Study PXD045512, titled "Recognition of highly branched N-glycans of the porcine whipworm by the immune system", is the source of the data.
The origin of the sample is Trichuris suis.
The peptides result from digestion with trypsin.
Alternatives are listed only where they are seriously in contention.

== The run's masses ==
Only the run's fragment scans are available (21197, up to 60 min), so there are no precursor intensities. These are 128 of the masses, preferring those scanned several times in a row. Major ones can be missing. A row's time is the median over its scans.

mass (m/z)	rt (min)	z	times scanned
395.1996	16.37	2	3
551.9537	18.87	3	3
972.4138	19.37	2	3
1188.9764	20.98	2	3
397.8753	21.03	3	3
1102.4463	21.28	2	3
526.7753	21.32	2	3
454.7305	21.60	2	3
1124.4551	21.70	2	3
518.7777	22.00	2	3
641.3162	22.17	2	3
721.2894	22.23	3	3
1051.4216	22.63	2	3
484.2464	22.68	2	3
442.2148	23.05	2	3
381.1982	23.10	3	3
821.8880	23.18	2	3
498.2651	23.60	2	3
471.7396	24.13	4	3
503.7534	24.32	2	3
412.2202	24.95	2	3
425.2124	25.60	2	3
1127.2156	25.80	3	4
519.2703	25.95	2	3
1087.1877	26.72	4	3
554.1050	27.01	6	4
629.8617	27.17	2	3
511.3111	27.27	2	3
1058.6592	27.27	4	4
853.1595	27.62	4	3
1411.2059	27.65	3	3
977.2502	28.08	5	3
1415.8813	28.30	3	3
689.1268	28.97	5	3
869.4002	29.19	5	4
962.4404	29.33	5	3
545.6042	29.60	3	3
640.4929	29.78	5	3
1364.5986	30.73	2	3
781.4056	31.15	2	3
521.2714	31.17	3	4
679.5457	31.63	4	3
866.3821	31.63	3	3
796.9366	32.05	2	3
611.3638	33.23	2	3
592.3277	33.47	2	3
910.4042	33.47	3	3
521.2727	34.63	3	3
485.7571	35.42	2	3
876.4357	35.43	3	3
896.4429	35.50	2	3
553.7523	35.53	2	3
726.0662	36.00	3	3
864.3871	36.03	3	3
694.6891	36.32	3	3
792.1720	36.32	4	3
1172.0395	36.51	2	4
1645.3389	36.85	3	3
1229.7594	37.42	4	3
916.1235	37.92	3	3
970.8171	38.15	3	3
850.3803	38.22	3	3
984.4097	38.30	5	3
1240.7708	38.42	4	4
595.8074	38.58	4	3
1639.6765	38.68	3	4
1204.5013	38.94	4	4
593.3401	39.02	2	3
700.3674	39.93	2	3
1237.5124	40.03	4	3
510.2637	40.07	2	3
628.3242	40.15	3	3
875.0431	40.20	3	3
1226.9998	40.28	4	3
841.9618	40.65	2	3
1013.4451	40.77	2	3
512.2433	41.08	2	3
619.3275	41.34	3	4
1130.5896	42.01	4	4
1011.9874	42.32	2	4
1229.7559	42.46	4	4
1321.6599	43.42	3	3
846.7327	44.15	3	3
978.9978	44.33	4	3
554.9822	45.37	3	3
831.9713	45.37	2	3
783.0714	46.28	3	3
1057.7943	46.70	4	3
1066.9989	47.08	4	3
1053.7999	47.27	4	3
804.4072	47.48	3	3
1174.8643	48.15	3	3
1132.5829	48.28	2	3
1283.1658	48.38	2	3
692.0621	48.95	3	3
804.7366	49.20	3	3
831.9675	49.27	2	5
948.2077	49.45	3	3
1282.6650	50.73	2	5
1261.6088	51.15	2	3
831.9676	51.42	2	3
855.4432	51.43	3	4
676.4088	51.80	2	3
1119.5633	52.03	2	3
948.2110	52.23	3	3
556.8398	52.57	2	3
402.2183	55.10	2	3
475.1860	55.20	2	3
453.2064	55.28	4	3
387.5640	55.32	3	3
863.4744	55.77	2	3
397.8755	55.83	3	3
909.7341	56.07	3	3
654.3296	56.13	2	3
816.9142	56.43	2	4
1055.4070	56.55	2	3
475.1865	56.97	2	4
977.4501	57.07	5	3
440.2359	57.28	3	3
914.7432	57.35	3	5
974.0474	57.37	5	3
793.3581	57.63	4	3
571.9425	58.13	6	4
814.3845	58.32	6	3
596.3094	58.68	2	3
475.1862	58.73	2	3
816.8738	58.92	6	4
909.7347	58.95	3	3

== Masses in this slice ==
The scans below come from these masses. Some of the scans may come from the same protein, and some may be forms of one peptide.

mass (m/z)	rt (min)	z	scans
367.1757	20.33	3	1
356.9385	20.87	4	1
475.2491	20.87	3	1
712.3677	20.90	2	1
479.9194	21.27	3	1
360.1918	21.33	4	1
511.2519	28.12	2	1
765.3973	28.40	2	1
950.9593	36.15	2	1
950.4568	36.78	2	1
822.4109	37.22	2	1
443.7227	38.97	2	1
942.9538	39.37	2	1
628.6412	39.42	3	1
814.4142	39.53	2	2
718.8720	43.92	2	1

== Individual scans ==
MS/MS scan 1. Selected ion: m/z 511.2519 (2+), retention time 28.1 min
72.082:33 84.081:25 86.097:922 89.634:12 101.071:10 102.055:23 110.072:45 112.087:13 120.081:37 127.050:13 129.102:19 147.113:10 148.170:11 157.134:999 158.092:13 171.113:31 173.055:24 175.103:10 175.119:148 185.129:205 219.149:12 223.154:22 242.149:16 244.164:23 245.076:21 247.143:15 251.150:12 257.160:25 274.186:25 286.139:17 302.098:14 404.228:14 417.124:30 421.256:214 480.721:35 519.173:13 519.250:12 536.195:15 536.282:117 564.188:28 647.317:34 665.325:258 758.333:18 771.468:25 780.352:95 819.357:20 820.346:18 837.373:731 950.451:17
Assignment: ALGDEDFVR (confident)
Marked peaks:
157.134  a2
86.097  L/I immonium
837.373  y7
665.325  y5
421.256  y3
185.129  b2
175.119  y1
536.282  y4
780.352  y6
120.081  F immonium
647.317  y5-H2O
72.082  V immonium
171.113  LG internal
417.124  GDED internal
274.186  y2
257.160  y2-NH3
173.055  GD internal
102.055  E immonium
245.076  DE internal
819.357  y7-H2O
820.346  y7-NH3
950.451  y8
286.139  LGD internal
242.149  b3
247.143  FV internal
404.228  y3-NH3
302.098  GDE internal
158.092  y1-NH3
112.087  R-NH3 immonium
219.149  FV-CO internal

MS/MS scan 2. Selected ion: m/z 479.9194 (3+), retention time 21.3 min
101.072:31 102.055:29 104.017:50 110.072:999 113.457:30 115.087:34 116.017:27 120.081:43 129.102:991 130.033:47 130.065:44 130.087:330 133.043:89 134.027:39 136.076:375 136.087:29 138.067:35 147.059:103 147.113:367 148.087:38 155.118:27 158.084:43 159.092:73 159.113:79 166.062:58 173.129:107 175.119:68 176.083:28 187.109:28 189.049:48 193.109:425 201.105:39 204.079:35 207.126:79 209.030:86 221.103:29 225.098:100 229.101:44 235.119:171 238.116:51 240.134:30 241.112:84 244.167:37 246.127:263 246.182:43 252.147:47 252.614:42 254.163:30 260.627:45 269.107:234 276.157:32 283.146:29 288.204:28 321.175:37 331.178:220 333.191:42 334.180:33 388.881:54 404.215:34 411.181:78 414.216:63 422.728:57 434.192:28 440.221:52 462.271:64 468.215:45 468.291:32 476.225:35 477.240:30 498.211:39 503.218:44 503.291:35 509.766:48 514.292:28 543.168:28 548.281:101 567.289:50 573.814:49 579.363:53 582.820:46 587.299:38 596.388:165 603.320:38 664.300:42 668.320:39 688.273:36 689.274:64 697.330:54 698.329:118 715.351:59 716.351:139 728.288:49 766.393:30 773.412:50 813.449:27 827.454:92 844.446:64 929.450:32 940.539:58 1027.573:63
Assignment: C(+57.02)IHSIGC(+71.04)PRPVK (probable)
Marked peaks:
110.072  H immonium
129.102  y1-H2O
147.113  y1
130.087  y1-NH3
246.127  a2
596.388  y5
827.454  y7
133.043  a1
411.181  b3
1027.573  y9
940.539  y8
388.881  y10(3+)
579.363  y5-NH3
573.814  y10-H2O(2+)
582.820  y10(2+)
246.182  y2
668.320  b6
498.211  b4
514.292  y9(2+)

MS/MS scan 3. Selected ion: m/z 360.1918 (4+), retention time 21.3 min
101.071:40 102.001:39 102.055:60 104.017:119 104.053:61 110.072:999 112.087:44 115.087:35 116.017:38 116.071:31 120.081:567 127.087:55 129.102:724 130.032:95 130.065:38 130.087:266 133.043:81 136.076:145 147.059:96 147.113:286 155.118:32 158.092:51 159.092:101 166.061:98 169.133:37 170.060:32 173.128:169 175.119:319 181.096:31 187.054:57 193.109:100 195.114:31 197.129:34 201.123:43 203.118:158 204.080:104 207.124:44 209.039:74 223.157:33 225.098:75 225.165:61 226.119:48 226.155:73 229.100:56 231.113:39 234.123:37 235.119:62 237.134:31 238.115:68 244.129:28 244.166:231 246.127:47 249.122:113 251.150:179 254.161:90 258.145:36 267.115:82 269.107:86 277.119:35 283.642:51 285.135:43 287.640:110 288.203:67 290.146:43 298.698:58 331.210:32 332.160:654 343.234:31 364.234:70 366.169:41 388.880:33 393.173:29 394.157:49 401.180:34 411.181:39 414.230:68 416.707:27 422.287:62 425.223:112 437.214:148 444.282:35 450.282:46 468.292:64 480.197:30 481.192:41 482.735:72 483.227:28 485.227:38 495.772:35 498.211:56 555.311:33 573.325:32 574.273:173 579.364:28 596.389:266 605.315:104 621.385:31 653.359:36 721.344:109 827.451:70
The same neutral mass as scan 2, at another charge and at about the same time. Recurring here: that scan's b3, b4, y1, y5, y7 and y10(3+).
Assignment: C(+57.02)IHSIGC(+71.04)PRPVK (likely)
Marked peaks:
110.072  H immonium
129.102  y1-H2O
147.113  y1
130.087  y1-NH3
596.389  y5
133.043  a1
827.451  y7
414.230  y7(2+)
298.698  y5(2+)
498.211  b4
246.127  a2
450.282  PRPV internal
112.087  R-NH3 immonium
411.181  b3
485.227  GC(+71.04)PR internal
258.145  SIG internal
388.880  y10(3+)
343.234  y3
480.197  b4-H2O
393.173  b3-H2O
579.364  y5-NH3

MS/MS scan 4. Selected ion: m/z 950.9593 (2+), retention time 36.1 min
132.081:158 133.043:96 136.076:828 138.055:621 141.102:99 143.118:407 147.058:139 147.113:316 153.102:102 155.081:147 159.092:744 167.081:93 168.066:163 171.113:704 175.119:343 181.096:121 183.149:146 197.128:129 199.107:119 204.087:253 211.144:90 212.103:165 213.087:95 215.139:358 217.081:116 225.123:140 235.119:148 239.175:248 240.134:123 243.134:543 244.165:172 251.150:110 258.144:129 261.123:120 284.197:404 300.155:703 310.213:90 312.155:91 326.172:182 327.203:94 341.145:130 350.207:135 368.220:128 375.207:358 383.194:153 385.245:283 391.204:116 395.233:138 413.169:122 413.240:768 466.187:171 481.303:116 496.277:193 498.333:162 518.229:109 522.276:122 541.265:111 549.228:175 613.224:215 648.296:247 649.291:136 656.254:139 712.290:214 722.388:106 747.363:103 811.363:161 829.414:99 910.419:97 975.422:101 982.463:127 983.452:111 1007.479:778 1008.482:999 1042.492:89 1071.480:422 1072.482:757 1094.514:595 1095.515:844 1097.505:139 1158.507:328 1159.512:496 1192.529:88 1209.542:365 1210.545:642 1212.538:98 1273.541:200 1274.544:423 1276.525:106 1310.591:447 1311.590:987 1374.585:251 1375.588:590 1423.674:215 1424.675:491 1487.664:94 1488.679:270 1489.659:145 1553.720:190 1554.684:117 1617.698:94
Assignment: IGIELTDSPYVVM(+15.99)C(+57.02)MR at M+1 (probable)
Marked peaks:
1008.482  y8-CH4SO 13C
1311.590  y11-CH4SO 13C
1095.515  y9-CH4SO 13C
136.076  Y immonium
1007.479  y8-CH4SO
413.240  b4
1072.482  y8 13C
171.113  b2
300.155  GIE internal
1210.545  y10-CH4SO 13C
1094.514  y9-CH4SO
1375.588  y11 13C
1159.512  y9 13C
1424.675  y12-CH4SO 13C
1310.591  y11-CH4SO
1274.544  y10 13C
1071.480  y8
143.118  a2
284.197  b3
1209.542  y10-CH4SO
175.119  y1
1158.507  y9
385.245  a4
1488.679  y12 13C
1374.585  y11
648.296  y5-CH4SO
613.224  y4
1423.674  y12-CH4SO
712.290  y5
1273.541  y10
549.228  y4-CH4SO
466.187  y3
811.363  y6
395.233  b4-H2O
747.363  y6-CH4SO
153.102  b2-H2O
133.043  C(cam) immonium
1487.664  y12

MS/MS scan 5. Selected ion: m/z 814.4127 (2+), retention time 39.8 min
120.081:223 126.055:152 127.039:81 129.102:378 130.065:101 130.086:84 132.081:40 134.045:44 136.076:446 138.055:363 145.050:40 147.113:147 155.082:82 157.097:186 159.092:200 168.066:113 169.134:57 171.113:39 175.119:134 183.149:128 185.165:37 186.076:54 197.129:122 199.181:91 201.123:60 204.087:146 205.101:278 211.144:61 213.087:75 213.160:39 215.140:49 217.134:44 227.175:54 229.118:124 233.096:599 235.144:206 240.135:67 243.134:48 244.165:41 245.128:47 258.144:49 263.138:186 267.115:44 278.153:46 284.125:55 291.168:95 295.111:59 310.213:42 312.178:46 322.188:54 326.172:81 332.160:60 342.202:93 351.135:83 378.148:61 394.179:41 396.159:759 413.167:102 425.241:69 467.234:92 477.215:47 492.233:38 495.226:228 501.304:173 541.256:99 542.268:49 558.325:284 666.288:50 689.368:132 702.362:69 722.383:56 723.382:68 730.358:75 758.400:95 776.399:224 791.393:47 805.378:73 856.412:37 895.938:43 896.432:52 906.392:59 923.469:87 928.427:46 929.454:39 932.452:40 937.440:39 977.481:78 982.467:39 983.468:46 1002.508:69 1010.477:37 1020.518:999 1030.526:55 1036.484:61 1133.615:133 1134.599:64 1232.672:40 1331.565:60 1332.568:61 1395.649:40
Assignment: TMYVIPFSMGPIGSK (confident)
Marked peaks:
1020.518  y10
396.159  b3
233.096  b2
136.076  Y immonium
129.102  y1-H2O
558.325  y6
205.101  a2
495.226  b4
776.399  y8
120.081  F immonium
235.144  YV-CO internal
263.138  YV internal
501.304  y5
147.113  y1
689.368  y7
183.149  IP-CO internal
291.168  y3
467.234  a4
923.469  y9
130.086  y1-NH3
155.082  GP internal
1002.508  y10-H2O
240.135  IGS-H2O internal
211.144  IP internal
378.148  b3-H2O
332.160  PFS internal
295.111  MY internal
258.144  IGS internal
245.128  PF internal
477.215  b4-H2O
267.115  MY-CO internal
217.134  PF-CO internal
310.213  VIP internal
394.179  MYV internal
1232.672  y12
213.160  VI internal
171.113  IG internal
185.165  VI-CO internal

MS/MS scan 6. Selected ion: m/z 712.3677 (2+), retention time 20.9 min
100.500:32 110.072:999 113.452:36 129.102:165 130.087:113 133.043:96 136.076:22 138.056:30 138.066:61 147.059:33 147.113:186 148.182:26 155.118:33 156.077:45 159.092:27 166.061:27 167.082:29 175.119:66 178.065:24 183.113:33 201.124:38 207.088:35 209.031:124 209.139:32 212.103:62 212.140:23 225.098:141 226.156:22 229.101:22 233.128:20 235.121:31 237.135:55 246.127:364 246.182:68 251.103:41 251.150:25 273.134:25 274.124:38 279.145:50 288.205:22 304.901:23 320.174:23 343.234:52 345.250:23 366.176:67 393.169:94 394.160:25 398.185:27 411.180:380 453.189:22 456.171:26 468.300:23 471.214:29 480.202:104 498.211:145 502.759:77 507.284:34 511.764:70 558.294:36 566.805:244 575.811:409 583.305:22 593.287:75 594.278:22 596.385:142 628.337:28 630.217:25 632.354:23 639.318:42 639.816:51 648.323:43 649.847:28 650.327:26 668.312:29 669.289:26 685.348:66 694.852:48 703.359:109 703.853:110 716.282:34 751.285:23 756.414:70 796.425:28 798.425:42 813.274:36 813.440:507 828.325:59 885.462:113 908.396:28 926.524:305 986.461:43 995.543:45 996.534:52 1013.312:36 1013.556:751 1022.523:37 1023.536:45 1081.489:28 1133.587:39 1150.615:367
Against scan 2, this peptide measures about 14.02 Da lighter. Recurring here: that scan's b3, b4, b6, y1, y2 and y5. Shifted by that mass, divided by the ion's charge: scan 2's y7 to 813.440, y8 to 926.524, y9 to 1013.556, y9(2+) to 507.284, y10(2+) to 575.811.
Assignment: C(+57.02)IHSIGC(+57.02)PRPVK (confident)
Marked peaks:
110.072  H immonium
1013.556  y9
813.440  y7
575.811  y10(2+)
411.180  b3
1150.615  y10
246.127  a2
926.524  y8
566.805  y10-H2O(2+)
147.113  y1
129.102  y1-H2O
498.211  b4
596.385  y5
225.098  HS internal
130.087  y1-NH3
703.853  prec-NH3(2+)
703.359  prec-H2O(2+)
480.202  b4-H2O
133.043  a1
393.169  b3-H2O
593.287  b5-H2O
756.414  y6
246.182  y2
343.234  y3
996.534  y9-NH3
639.816  b11(2+) 13C
995.543  y9-H2O
639.318  b11(2+)
1133.587  y10-NH3
201.124  SI internal
274.124  b2
207.088  HS-H2O internal
507.284  y9(2+)
183.113  SI-H2O internal
668.312  b6
471.214  GC(+57.02)PR internal
1081.489  b9
796.425  y7-NH3
251.150  IH internal
632.354  y11(2+)

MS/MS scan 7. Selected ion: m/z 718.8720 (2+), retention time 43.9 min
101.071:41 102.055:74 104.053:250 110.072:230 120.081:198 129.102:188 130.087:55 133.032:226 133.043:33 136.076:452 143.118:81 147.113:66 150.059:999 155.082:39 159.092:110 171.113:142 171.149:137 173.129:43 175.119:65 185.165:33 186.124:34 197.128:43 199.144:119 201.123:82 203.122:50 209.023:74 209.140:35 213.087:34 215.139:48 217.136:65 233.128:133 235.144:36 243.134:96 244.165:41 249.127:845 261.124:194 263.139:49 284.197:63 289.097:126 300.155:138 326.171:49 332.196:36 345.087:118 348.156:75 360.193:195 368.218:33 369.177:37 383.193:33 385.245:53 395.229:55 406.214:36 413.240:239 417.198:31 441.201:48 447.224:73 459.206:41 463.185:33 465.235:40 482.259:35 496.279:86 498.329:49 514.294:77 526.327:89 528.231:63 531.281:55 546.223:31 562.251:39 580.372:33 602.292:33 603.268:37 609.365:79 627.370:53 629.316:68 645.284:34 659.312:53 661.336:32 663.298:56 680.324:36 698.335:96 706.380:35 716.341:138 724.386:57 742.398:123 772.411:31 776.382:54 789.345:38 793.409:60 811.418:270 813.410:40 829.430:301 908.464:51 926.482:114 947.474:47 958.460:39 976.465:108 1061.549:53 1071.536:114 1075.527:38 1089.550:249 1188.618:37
Assignment: IGIELTDSPYVVM (confident)
Marked peaks:
150.059  y1
249.127  y2
136.076  Y immonium
829.430  b8
811.418  b8-H2O
104.053  M immonium
1089.550  b10
413.240  b4
360.193  PYV internal
261.124  PY internal
171.113  b2
300.155  GIE internal
171.149  VV-CO internal
233.128  PY-CO internal
742.398  b7
199.144  VV internal
926.482  b9
1071.536  b10-H2O
243.134  IE internal
526.327  b5
143.118  a2
609.365  b6-H2O
348.156  SPY internal
102.055  E immonium
447.224  SPYV internal
284.197  b3
724.386  b7-H2O
395.229  b4-H2O
385.245  a4
1061.549  a10
627.370  b6
263.139  YV internal
498.329  a5
215.139  LT internal
197.128  LT-H2O internal
459.206  ELTD internal
1188.618  b11
235.144  YV-CO internal
463.185  DSPY internal
417.198  LTDS internal

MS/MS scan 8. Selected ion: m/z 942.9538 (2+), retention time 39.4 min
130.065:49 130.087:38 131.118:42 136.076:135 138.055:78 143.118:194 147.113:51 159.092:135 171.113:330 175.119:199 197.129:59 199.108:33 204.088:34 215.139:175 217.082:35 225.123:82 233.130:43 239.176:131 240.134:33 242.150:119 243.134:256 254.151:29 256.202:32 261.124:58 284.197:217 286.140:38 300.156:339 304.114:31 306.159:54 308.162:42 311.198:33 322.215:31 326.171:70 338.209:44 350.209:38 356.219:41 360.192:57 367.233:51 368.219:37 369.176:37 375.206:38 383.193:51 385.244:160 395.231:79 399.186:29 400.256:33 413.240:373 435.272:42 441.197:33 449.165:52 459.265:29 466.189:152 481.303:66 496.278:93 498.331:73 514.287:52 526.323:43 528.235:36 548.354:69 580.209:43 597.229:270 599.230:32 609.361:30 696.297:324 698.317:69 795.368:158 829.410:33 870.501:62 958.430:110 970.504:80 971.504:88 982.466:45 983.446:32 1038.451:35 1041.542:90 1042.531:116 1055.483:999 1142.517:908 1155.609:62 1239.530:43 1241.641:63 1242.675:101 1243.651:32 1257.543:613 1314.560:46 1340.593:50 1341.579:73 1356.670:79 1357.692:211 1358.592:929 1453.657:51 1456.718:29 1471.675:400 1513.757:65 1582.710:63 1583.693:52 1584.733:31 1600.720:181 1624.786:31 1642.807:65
Assignment: IGIELTDSPYVVMC(+57.02)MR at M+1 (confident)
Marked peaks:
1055.483  y8
1358.592  y11
1142.517  y9
1257.543  y10
1471.675  y12
413.240  b4
300.156  GIE internal
171.113  b2
696.297  y5
597.229  y4
243.134  IE internal
284.197  b3
175.119  y1
143.118  a2
1600.720  y13
215.139  LT internal
385.244  a4
795.368  y6
466.189  y3
136.076  Y immonium
958.430  y7
225.123  IE-H2O internal
395.231  b4-H2O
498.331  a5
1582.710  y13-H2O
197.129  LT-H2O internal
261.124  PY internal
360.192  PYV internal
306.159  y2
1583.693  y13-NH3
449.165  y3-NH3
1453.657  y12-H2O
338.209  IEL-H2O internal
1239.530  y10-H2O
526.323  b5
233.130  PY-CO internal
580.209  y4-NH3
356.219  IEL internal
217.082  TD internal
1038.451  y8-NH3
256.202  a3
304.114  TDS internal
609.361  b6-H2O

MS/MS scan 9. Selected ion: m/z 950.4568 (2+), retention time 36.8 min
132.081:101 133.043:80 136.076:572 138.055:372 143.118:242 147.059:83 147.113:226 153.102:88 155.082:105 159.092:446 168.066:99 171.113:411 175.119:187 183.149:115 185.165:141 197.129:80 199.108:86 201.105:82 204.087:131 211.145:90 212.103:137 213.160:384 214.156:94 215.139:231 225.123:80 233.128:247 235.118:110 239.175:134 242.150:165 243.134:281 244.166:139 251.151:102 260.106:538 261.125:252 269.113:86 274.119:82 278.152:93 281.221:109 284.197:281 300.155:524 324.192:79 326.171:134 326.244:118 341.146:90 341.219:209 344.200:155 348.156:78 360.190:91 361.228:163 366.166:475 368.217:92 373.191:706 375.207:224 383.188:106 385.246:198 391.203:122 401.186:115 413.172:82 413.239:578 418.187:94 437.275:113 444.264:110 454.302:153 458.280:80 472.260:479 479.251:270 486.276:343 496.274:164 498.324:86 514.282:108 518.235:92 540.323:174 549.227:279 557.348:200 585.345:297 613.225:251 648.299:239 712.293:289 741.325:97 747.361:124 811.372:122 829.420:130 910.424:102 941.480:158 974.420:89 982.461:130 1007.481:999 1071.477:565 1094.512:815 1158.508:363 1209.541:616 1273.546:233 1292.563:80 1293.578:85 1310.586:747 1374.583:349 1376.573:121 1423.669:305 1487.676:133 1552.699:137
Against scan 7, this peptide measures about 463.17 Da heavier. Shared peaks include that scan's b2, b3 and b4. Moved by the same mass: that scan's y1 to 613.225 (y4 here), y2 to 712.293 (y5 here).
Assignment: IGIELTDSPYVVM(+15.99)C(+57.02)MR (possible) / IGIELTDSPYVVMC(+57.02)M(+15.99)R (unlikely)
Same sequence; the site is what is uncertain.
Marked peaks, taking the likeliest candidate:
1007.481  y8-CH4SO
1094.512  y9-CH4SO
1310.586  y11-CH4SO
1209.541  y10-CH4SO
413.239  b4
136.076  Y immonium
1071.477  y8
300.155  GIE internal
171.113  b2
1158.508  y9
1374.583  y11
1423.669  y12-CH4SO
712.293  y5
284.197  b3
549.227  y4-CH4SO
613.225  y4
143.118  a2
648.299  y5-CH4SO
1273.546  y10
385.246  a4
175.119  y1
1487.676  y12
747.361  y6-CH4SO
910.424  y7-CH4SO
360.190  PYV internal
974.420  y7
153.102  b2-H2O
133.043  C(cam) immonium
348.156  SPY internal

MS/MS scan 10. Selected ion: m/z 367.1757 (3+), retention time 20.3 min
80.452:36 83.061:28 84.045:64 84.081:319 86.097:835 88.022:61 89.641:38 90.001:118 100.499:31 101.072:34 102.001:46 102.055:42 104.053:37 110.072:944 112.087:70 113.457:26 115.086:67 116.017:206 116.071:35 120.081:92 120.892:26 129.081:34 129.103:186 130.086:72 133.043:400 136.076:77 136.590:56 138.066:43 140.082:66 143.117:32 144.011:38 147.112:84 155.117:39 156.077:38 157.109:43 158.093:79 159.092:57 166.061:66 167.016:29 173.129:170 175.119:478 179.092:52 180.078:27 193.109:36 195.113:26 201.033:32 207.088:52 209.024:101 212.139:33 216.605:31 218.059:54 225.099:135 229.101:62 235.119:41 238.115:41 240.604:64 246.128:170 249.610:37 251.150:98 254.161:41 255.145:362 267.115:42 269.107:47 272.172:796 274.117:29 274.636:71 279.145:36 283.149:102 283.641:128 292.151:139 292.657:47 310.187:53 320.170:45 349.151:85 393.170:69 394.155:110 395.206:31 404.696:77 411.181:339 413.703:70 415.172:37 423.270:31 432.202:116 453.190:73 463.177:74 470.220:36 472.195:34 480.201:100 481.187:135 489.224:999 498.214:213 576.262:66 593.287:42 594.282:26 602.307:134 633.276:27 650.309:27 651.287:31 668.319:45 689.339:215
Compared with scan 6, the neutral mass is about 324.22 Da lighter. Recurring here: scan 6's b3, b4 and b6. Moved by the same mass: scan 6's y5 to 272.172 (y2 here), y6 to 432.202 (y3 here), y7 to 489.224 (y4 here), y8 to 602.307 (y5 here), y9 to 689.339 (y6 here).
Assignment: C(+57.02)IHSIGC(+57.02)PR (confident)
Marked peaks:
489.224  y4
110.072  H immonium
86.097  L/I immonium
272.172  y2
175.119  y1
133.043  a1
255.145  y2-NH3
411.181  b3
689.339  y6
498.214  b4
246.128  a2
225.099  HS internal
602.307  y5
432.202  y3
480.201  b4-H2O
251.150  IH internal
158.093  y1-NH3
404.696  y7-H2O(2+)
112.087  R-NH3 immonium
413.703  y7(2+)
393.170  b3-H2O
240.604  b4-H2O(2+)
136.590  y2(2+)
218.059  GC(+57.02) internal
207.088  HS-H2O internal
668.319  b6
157.109  y1-H2O
593.287  b5-H2O
254.161  y2-H2O
415.172  y3-NH3
249.610  b4(2+)
470.220  a4
472.195  y4-NH3
216.605  y3(2+)
395.206  HSIG internal
650.309  b6-H2O

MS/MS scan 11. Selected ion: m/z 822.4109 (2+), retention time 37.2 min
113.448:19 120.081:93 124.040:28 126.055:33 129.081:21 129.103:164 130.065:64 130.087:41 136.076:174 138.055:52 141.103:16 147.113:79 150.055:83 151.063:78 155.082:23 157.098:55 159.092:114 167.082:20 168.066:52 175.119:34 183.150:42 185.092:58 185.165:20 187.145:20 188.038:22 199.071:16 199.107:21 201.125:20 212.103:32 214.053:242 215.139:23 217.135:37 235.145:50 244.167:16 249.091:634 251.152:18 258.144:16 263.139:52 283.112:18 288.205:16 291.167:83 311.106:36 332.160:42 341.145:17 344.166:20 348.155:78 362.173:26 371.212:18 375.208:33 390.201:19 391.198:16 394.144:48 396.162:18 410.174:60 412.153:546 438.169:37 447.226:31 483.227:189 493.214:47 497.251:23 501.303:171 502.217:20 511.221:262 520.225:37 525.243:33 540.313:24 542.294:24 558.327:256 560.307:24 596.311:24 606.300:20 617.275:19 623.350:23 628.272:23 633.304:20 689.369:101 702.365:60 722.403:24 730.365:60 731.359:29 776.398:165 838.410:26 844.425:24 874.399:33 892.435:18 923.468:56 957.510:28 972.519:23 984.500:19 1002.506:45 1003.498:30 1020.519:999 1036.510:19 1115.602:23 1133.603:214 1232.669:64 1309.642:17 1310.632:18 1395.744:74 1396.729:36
Compared with scan 5, this peptide measures about 16.00 Da heavier. Recurring here: scan 5's y3, y5, y6, y7, y8, y9, y10 and y12. Moved by the same mass: scan 5's b2 to 249.091, b3 to 412.153, b4 to 511.221.
Assignment: TM(+15.99)YVIPFSMGPIGSK (confident)
Marked peaks:
1020.519  y10
249.091  b2
412.153  b3
511.221  b4
558.327  y6
1133.603  y11
483.227  a4
136.076  Y immonium
501.303  y5
776.398  y8
129.103  y1-H2O
689.369  y7
120.081  F immonium
291.167  y3
147.113  y1
348.155  b3-CH4SO
1395.744  y13
1232.669  y12
410.174  M(+15.99)YV internal
185.092  b2-CH4SO
923.468  y9
263.139  YV internal
235.145  YV-CO internal
394.144  b3-H2O
493.214  b4-H2O
1002.506  y10-H2O
332.160  PFS internal
130.087  y1-NH3
520.225  PFSMG internal
311.106  M(+15.99)Y internal
447.226  b4-CH4SO
1003.498  y10-NH3
540.313  y6-H2O
560.307  b5-CH4SO
1115.602  y11-H2O
155.082  GP internal
606.300  b5-H2O
617.275  PFSMGP internal
283.112  M(+15.99)Y-CO internal
258.144  IGS internal

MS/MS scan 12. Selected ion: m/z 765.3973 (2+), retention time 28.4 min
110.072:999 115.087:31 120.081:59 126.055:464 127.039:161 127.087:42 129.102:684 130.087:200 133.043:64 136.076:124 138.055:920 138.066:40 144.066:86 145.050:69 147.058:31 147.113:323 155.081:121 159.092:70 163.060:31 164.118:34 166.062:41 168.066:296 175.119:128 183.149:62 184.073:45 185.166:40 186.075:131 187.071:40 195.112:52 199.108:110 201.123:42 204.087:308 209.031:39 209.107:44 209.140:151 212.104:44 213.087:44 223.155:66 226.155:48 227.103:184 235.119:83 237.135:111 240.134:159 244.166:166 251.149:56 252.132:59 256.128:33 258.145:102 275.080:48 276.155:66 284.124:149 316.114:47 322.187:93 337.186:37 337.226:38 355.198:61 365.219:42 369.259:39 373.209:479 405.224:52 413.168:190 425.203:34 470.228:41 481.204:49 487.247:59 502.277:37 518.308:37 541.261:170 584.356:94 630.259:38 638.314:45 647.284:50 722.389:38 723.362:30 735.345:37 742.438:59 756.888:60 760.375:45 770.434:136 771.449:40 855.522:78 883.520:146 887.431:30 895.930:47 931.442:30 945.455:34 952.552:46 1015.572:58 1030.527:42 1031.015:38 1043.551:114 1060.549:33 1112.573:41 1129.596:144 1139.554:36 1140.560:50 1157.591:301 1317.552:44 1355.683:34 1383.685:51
Assignment: RVISQWLC(+57.02)NPEK (confident)
Marked peaks:
129.102  y1-H2O
373.209  y3
147.113  y1
1157.591  b9
130.087  y1-NH3
883.520  b7
1129.596  a9
770.434  b6
1043.551  b8
258.145  y2-H2O
584.356  b5
855.522  a7
159.092  W immonium
276.155  y2
133.043  C(cam) immonium
355.198  y3-H2O
756.888  prec-NH3(2+)
487.247  y4
742.438  a6
1383.685  b11
647.284  y5
1140.560  b9-NH3
760.375  y6
470.228  y4-NH3
369.259  b3
630.259  y5-NH3
1355.683  y11-H2O

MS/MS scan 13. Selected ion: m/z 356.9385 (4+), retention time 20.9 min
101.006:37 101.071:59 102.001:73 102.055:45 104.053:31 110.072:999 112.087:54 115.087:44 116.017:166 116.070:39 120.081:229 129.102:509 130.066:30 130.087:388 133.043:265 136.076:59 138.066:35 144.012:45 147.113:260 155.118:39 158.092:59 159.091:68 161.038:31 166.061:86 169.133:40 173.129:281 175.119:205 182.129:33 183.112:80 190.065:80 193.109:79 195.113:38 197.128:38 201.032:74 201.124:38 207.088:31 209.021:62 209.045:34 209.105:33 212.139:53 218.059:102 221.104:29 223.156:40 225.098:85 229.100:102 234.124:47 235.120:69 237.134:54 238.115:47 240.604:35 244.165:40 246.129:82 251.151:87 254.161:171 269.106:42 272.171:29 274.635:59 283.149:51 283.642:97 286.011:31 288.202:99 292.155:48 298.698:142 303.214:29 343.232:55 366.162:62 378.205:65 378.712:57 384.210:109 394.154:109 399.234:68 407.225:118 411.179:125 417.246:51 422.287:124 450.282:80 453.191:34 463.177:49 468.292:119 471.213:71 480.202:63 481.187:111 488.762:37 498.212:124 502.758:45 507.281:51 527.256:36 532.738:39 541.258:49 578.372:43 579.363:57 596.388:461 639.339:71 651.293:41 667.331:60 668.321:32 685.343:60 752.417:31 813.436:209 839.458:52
Assignment: C(+57.02)IHSIGC(+57.02)PRPVK at M+1 (confident)
Marked peaks:
110.072  H immonium
129.102  y1-H2O
596.388  y5
130.087  y1-NH3
133.043  a1
147.113  y1
813.436  y7
298.698  y5(2+)
411.179  b3
498.212  b4
407.225  y7(2+)
384.210  y10(3+)
246.129  a2
450.282  PRPV internal
471.213  GC(+57.02)PR internal
480.202  b4-H2O
378.712  y6(2+)
579.363  y5-NH3
343.232  y3
112.087  R-NH3 immonium
507.281  y9(2+)
541.258  b9(2+)
532.738  b9-NH3(2+)
240.604  b4-H2O(2+)
668.321  b6

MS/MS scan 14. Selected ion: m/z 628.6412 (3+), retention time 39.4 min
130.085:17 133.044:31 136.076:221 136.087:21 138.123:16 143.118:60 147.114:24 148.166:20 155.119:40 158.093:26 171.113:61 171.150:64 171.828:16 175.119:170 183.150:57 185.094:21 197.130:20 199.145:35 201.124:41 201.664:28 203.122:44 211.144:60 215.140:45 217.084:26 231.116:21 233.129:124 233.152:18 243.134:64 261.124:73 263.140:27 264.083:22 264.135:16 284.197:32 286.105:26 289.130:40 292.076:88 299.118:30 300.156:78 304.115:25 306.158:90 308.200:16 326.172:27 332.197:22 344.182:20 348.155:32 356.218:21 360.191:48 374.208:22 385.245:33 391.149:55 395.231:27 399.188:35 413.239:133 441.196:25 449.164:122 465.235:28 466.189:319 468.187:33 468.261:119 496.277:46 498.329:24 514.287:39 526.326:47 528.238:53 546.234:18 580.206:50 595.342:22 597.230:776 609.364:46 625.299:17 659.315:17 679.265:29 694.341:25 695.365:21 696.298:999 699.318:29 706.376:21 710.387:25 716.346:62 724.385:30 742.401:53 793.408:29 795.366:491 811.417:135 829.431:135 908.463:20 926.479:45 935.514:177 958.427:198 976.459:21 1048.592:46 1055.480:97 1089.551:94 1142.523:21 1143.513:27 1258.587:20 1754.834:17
Relative to scan 7, the neutral mass is about 447.17 Da heavier. Shared peaks include that scan's b2, b3, b4, b5, b7, b8, b9 and b10. Shifted by that mass: that scan's y1 to 597.230 (y4 here), y2 to 696.298 (y5 here).
Assignment: IGIELTDSPYVVMC(+57.02)MR (confident)
Marked peaks:
696.298  y5
597.230  y4
795.366  y6
466.189  y3
136.076  Y immonium
958.427  y7
175.119  y1
829.431  b8
811.417  b8-H2O
413.239  b4
233.129  PY-CO internal
449.164  y3-NH3
1055.480  y8
1089.551  b10
306.158  y2
292.076  MC(+57.02) internal
300.156  GIE internal
261.124  PY internal
171.150  VV-CO internal
243.134  IE internal
171.113  b2
143.118  a2
391.149  VMC(+57.02) internal
742.401  b7
528.238  y8(2+)
580.206  y4-NH3
360.191  PYV internal
526.326  b5
609.364  b6-H2O
215.140  LT internal
926.479  b9
203.122  VM-CO internal
289.130  y2-NH3
199.145  VV internal
385.245  a4
284.197  b3
348.155  SPY internal
133.044  C(cam) immonium
299.118  y4(2+)
724.385  b7-H2O
679.265  y5-NH3
263.140  YV internal
395.231  b4-H2O
326.172  ELT-H2O internal
158.093  y1-NH3
286.105  TDS-H2O internal
304.115  TDS internal
498.329  a5
264.083  MC(+57.02)-CO internal
231.116  VM internal
1142.523  y9
356.218  IEL internal
185.094  SP internal
197.130  LT-H2O internal
344.182  ELT internal
908.463  b9-H2O

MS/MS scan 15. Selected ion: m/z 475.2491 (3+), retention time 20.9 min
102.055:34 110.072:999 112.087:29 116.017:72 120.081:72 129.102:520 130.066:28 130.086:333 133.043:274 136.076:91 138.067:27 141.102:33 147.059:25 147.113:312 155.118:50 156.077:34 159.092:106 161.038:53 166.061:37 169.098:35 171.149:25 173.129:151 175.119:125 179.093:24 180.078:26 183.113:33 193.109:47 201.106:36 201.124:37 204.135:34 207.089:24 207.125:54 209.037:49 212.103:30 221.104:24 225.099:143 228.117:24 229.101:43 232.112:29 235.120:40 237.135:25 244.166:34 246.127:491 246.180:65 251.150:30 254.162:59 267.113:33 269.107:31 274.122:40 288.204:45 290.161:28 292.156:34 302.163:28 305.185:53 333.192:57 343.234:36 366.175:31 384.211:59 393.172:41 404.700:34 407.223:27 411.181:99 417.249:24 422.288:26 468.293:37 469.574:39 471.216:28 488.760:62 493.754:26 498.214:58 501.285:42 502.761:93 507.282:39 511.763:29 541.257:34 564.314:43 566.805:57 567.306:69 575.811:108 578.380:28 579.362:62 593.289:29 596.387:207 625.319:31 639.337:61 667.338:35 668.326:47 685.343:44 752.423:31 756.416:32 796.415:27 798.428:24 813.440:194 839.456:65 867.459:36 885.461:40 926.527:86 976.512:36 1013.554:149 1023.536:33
The same neutral mass as scan 6, in a different charge state and at about the same time. The peaks in common include scan 6's y3, y5, y6, y7, y8, y9, y9(2+) and y10(2+).
Assignment: C(+57.02)IHSIGC(+57.02)PRPVK (confident)
Marked peaks:
110.072  H immonium
129.102  y1-H2O
246.127  a2
130.086  y1-NH3
147.113  y1
133.043  a1
596.387  y5
813.440  y7
173.129  SI-CO internal
1013.554  y9
225.099  HS internal
575.811  y10(2+)
411.181  b3
926.527  y8
567.306  y10-H2O(2+) 13C
246.180  y2
579.362  y5-NH3
254.162  PR internal
384.211  y10(3+)
498.214  b4
566.805  y10-H2O(2+)
393.172  b3-H2O
274.122  b2
507.282  y9(2+)
469.574  prec-NH3(3+)
201.124  SI internal
343.234  y3
541.257  b9(2+)
183.113  SI-H2O internal
756.416  y6
251.150  IH internal
112.087  R-NH3 immonium
593.289  b5-H2O
471.216  GC(+57.02)PR internal
407.223  y7(2+)
796.415  y7-NH3
207.089  HS-H2O internal

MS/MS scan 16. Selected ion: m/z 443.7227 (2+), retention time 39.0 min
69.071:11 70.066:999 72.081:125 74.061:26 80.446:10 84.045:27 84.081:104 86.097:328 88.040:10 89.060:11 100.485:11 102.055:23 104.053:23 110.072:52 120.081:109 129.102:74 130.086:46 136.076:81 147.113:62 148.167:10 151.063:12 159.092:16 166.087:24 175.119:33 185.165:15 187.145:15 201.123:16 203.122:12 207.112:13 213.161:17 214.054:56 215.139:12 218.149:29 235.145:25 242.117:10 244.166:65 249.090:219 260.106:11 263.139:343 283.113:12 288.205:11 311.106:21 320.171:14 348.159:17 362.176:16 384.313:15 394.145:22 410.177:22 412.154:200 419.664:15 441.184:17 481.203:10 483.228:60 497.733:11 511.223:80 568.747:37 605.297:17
Against scan 11, this peptide measures about 757.38 Da lighter. The peaks in common include that scan's b2, b3 and b4. Moved by the same mass: that scan's y9 to 166.087 (y1 here), y10 to 263.139 (y2 here).
Assignment: TM(+15.99)YVIPF (probable)
Marked peaks:
70.066  P immonium
263.139  y2
86.097  L/I immonium
249.090  b2
412.154  b3
72.081  V immonium
120.081  F immonium
136.076  Y immonium
511.223  b4
483.228  a4
74.061  a1
166.087  y1
104.053  M immonium
410.177  M(+15.99)YV internal
394.145  b3-H2O
311.106  M(+15.99)Y internal
213.161  VI internal
185.165  VI-CO internal
283.113  M(+15.99)Y-CO internal

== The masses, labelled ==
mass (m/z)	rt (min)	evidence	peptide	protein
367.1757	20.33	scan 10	C(+57.02)IHSIGC(+57.02)PR	phosphoenolpyruvate carboxykinase (GTP) (A0A085MIT4)
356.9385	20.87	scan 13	C(+57.02)IHSIGC(+57.02)PRPVK at M+1	phosphoenolpyruvate carboxykinase (GTP) (A0A085MIT4)
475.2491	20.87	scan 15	C(+57.02)IHSIGC(+57.02)PRPVK	phosphoenolpyruvate carboxykinase (GTP) (A0A085MIT4)
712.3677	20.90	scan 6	C(+57.02)IHSIGC(+57.02)PRPVK	phosphoenolpyruvate carboxykinase (GTP) (A0A085MIT4)
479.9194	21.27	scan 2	C(+57.02)IHSIGC(+71.04)PRPVK	phosphoenolpyruvate carboxykinase (GTP) (A0A085MIT4)
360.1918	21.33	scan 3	C(+57.02)IHSIGC(+71.04)PRPVK (uncertain)	phosphoenolpyruvate carboxykinase (GTP) (A0A085MIT4), if the peptide is right
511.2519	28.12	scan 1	ALGDEDFVR	phosphoenolpyruvate carboxykinase (GTP) (A0A085MIT4)
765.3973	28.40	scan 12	RVISQWLC(+57.02)NPEK	phosphoenolpyruvate carboxykinase (GTP) (A0A085MIT4)
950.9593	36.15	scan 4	IGIELTDSPYVVM(+15.99)C(+57.02)MR at M+1	phosphoenolpyruvate carboxykinase (GTP) (A0A085MIT4)
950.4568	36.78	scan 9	IGIELTDSPYVVM(+15.99)C(+57.02)MR (site uncertain)	phosphoenolpyruvate carboxykinase (GTP) (A0A085MIT4)
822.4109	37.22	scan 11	TM(+15.99)YVIPFSMGPIGSK	phosphoenolpyruvate carboxykinase (GTP) (A0A085MIT4)
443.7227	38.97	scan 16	TM(+15.99)YVIPF	phosphoenolpyruvate carboxykinase (GTP) (A0A085MIT4)
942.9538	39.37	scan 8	IGIELTDSPYVVMC(+57.02)MR at M+1	phosphoenolpyruvate carboxykinase (GTP) (A0A085MIT4)
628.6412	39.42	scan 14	IGIELTDSPYVVMC(+57.02)MR	phosphoenolpyruvate carboxykinase (GTP) (A0A085MIT4)
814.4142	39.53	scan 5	TMYVIPFSMGPIGSK	phosphoenolpyruvate carboxykinase (GTP) (A0A085MIT4)
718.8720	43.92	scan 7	IGIELTDSPYVVM	phosphoenolpyruvate carboxykinase (GTP) (A0A085MIT4)

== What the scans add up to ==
- Scans 1, 2, 4, 5, 6, 7, 8, 9, 10, 11, 12, 13, 14, 15 and 16: 8 peptides of phosphoenolpyruvate carboxykinase (GTP) (M513_02015, A0A085MIT4). These scans cover residues 153-167, 171-186, 198-218 and 238-249 of its 655 residues. Scan 3 may belong here too.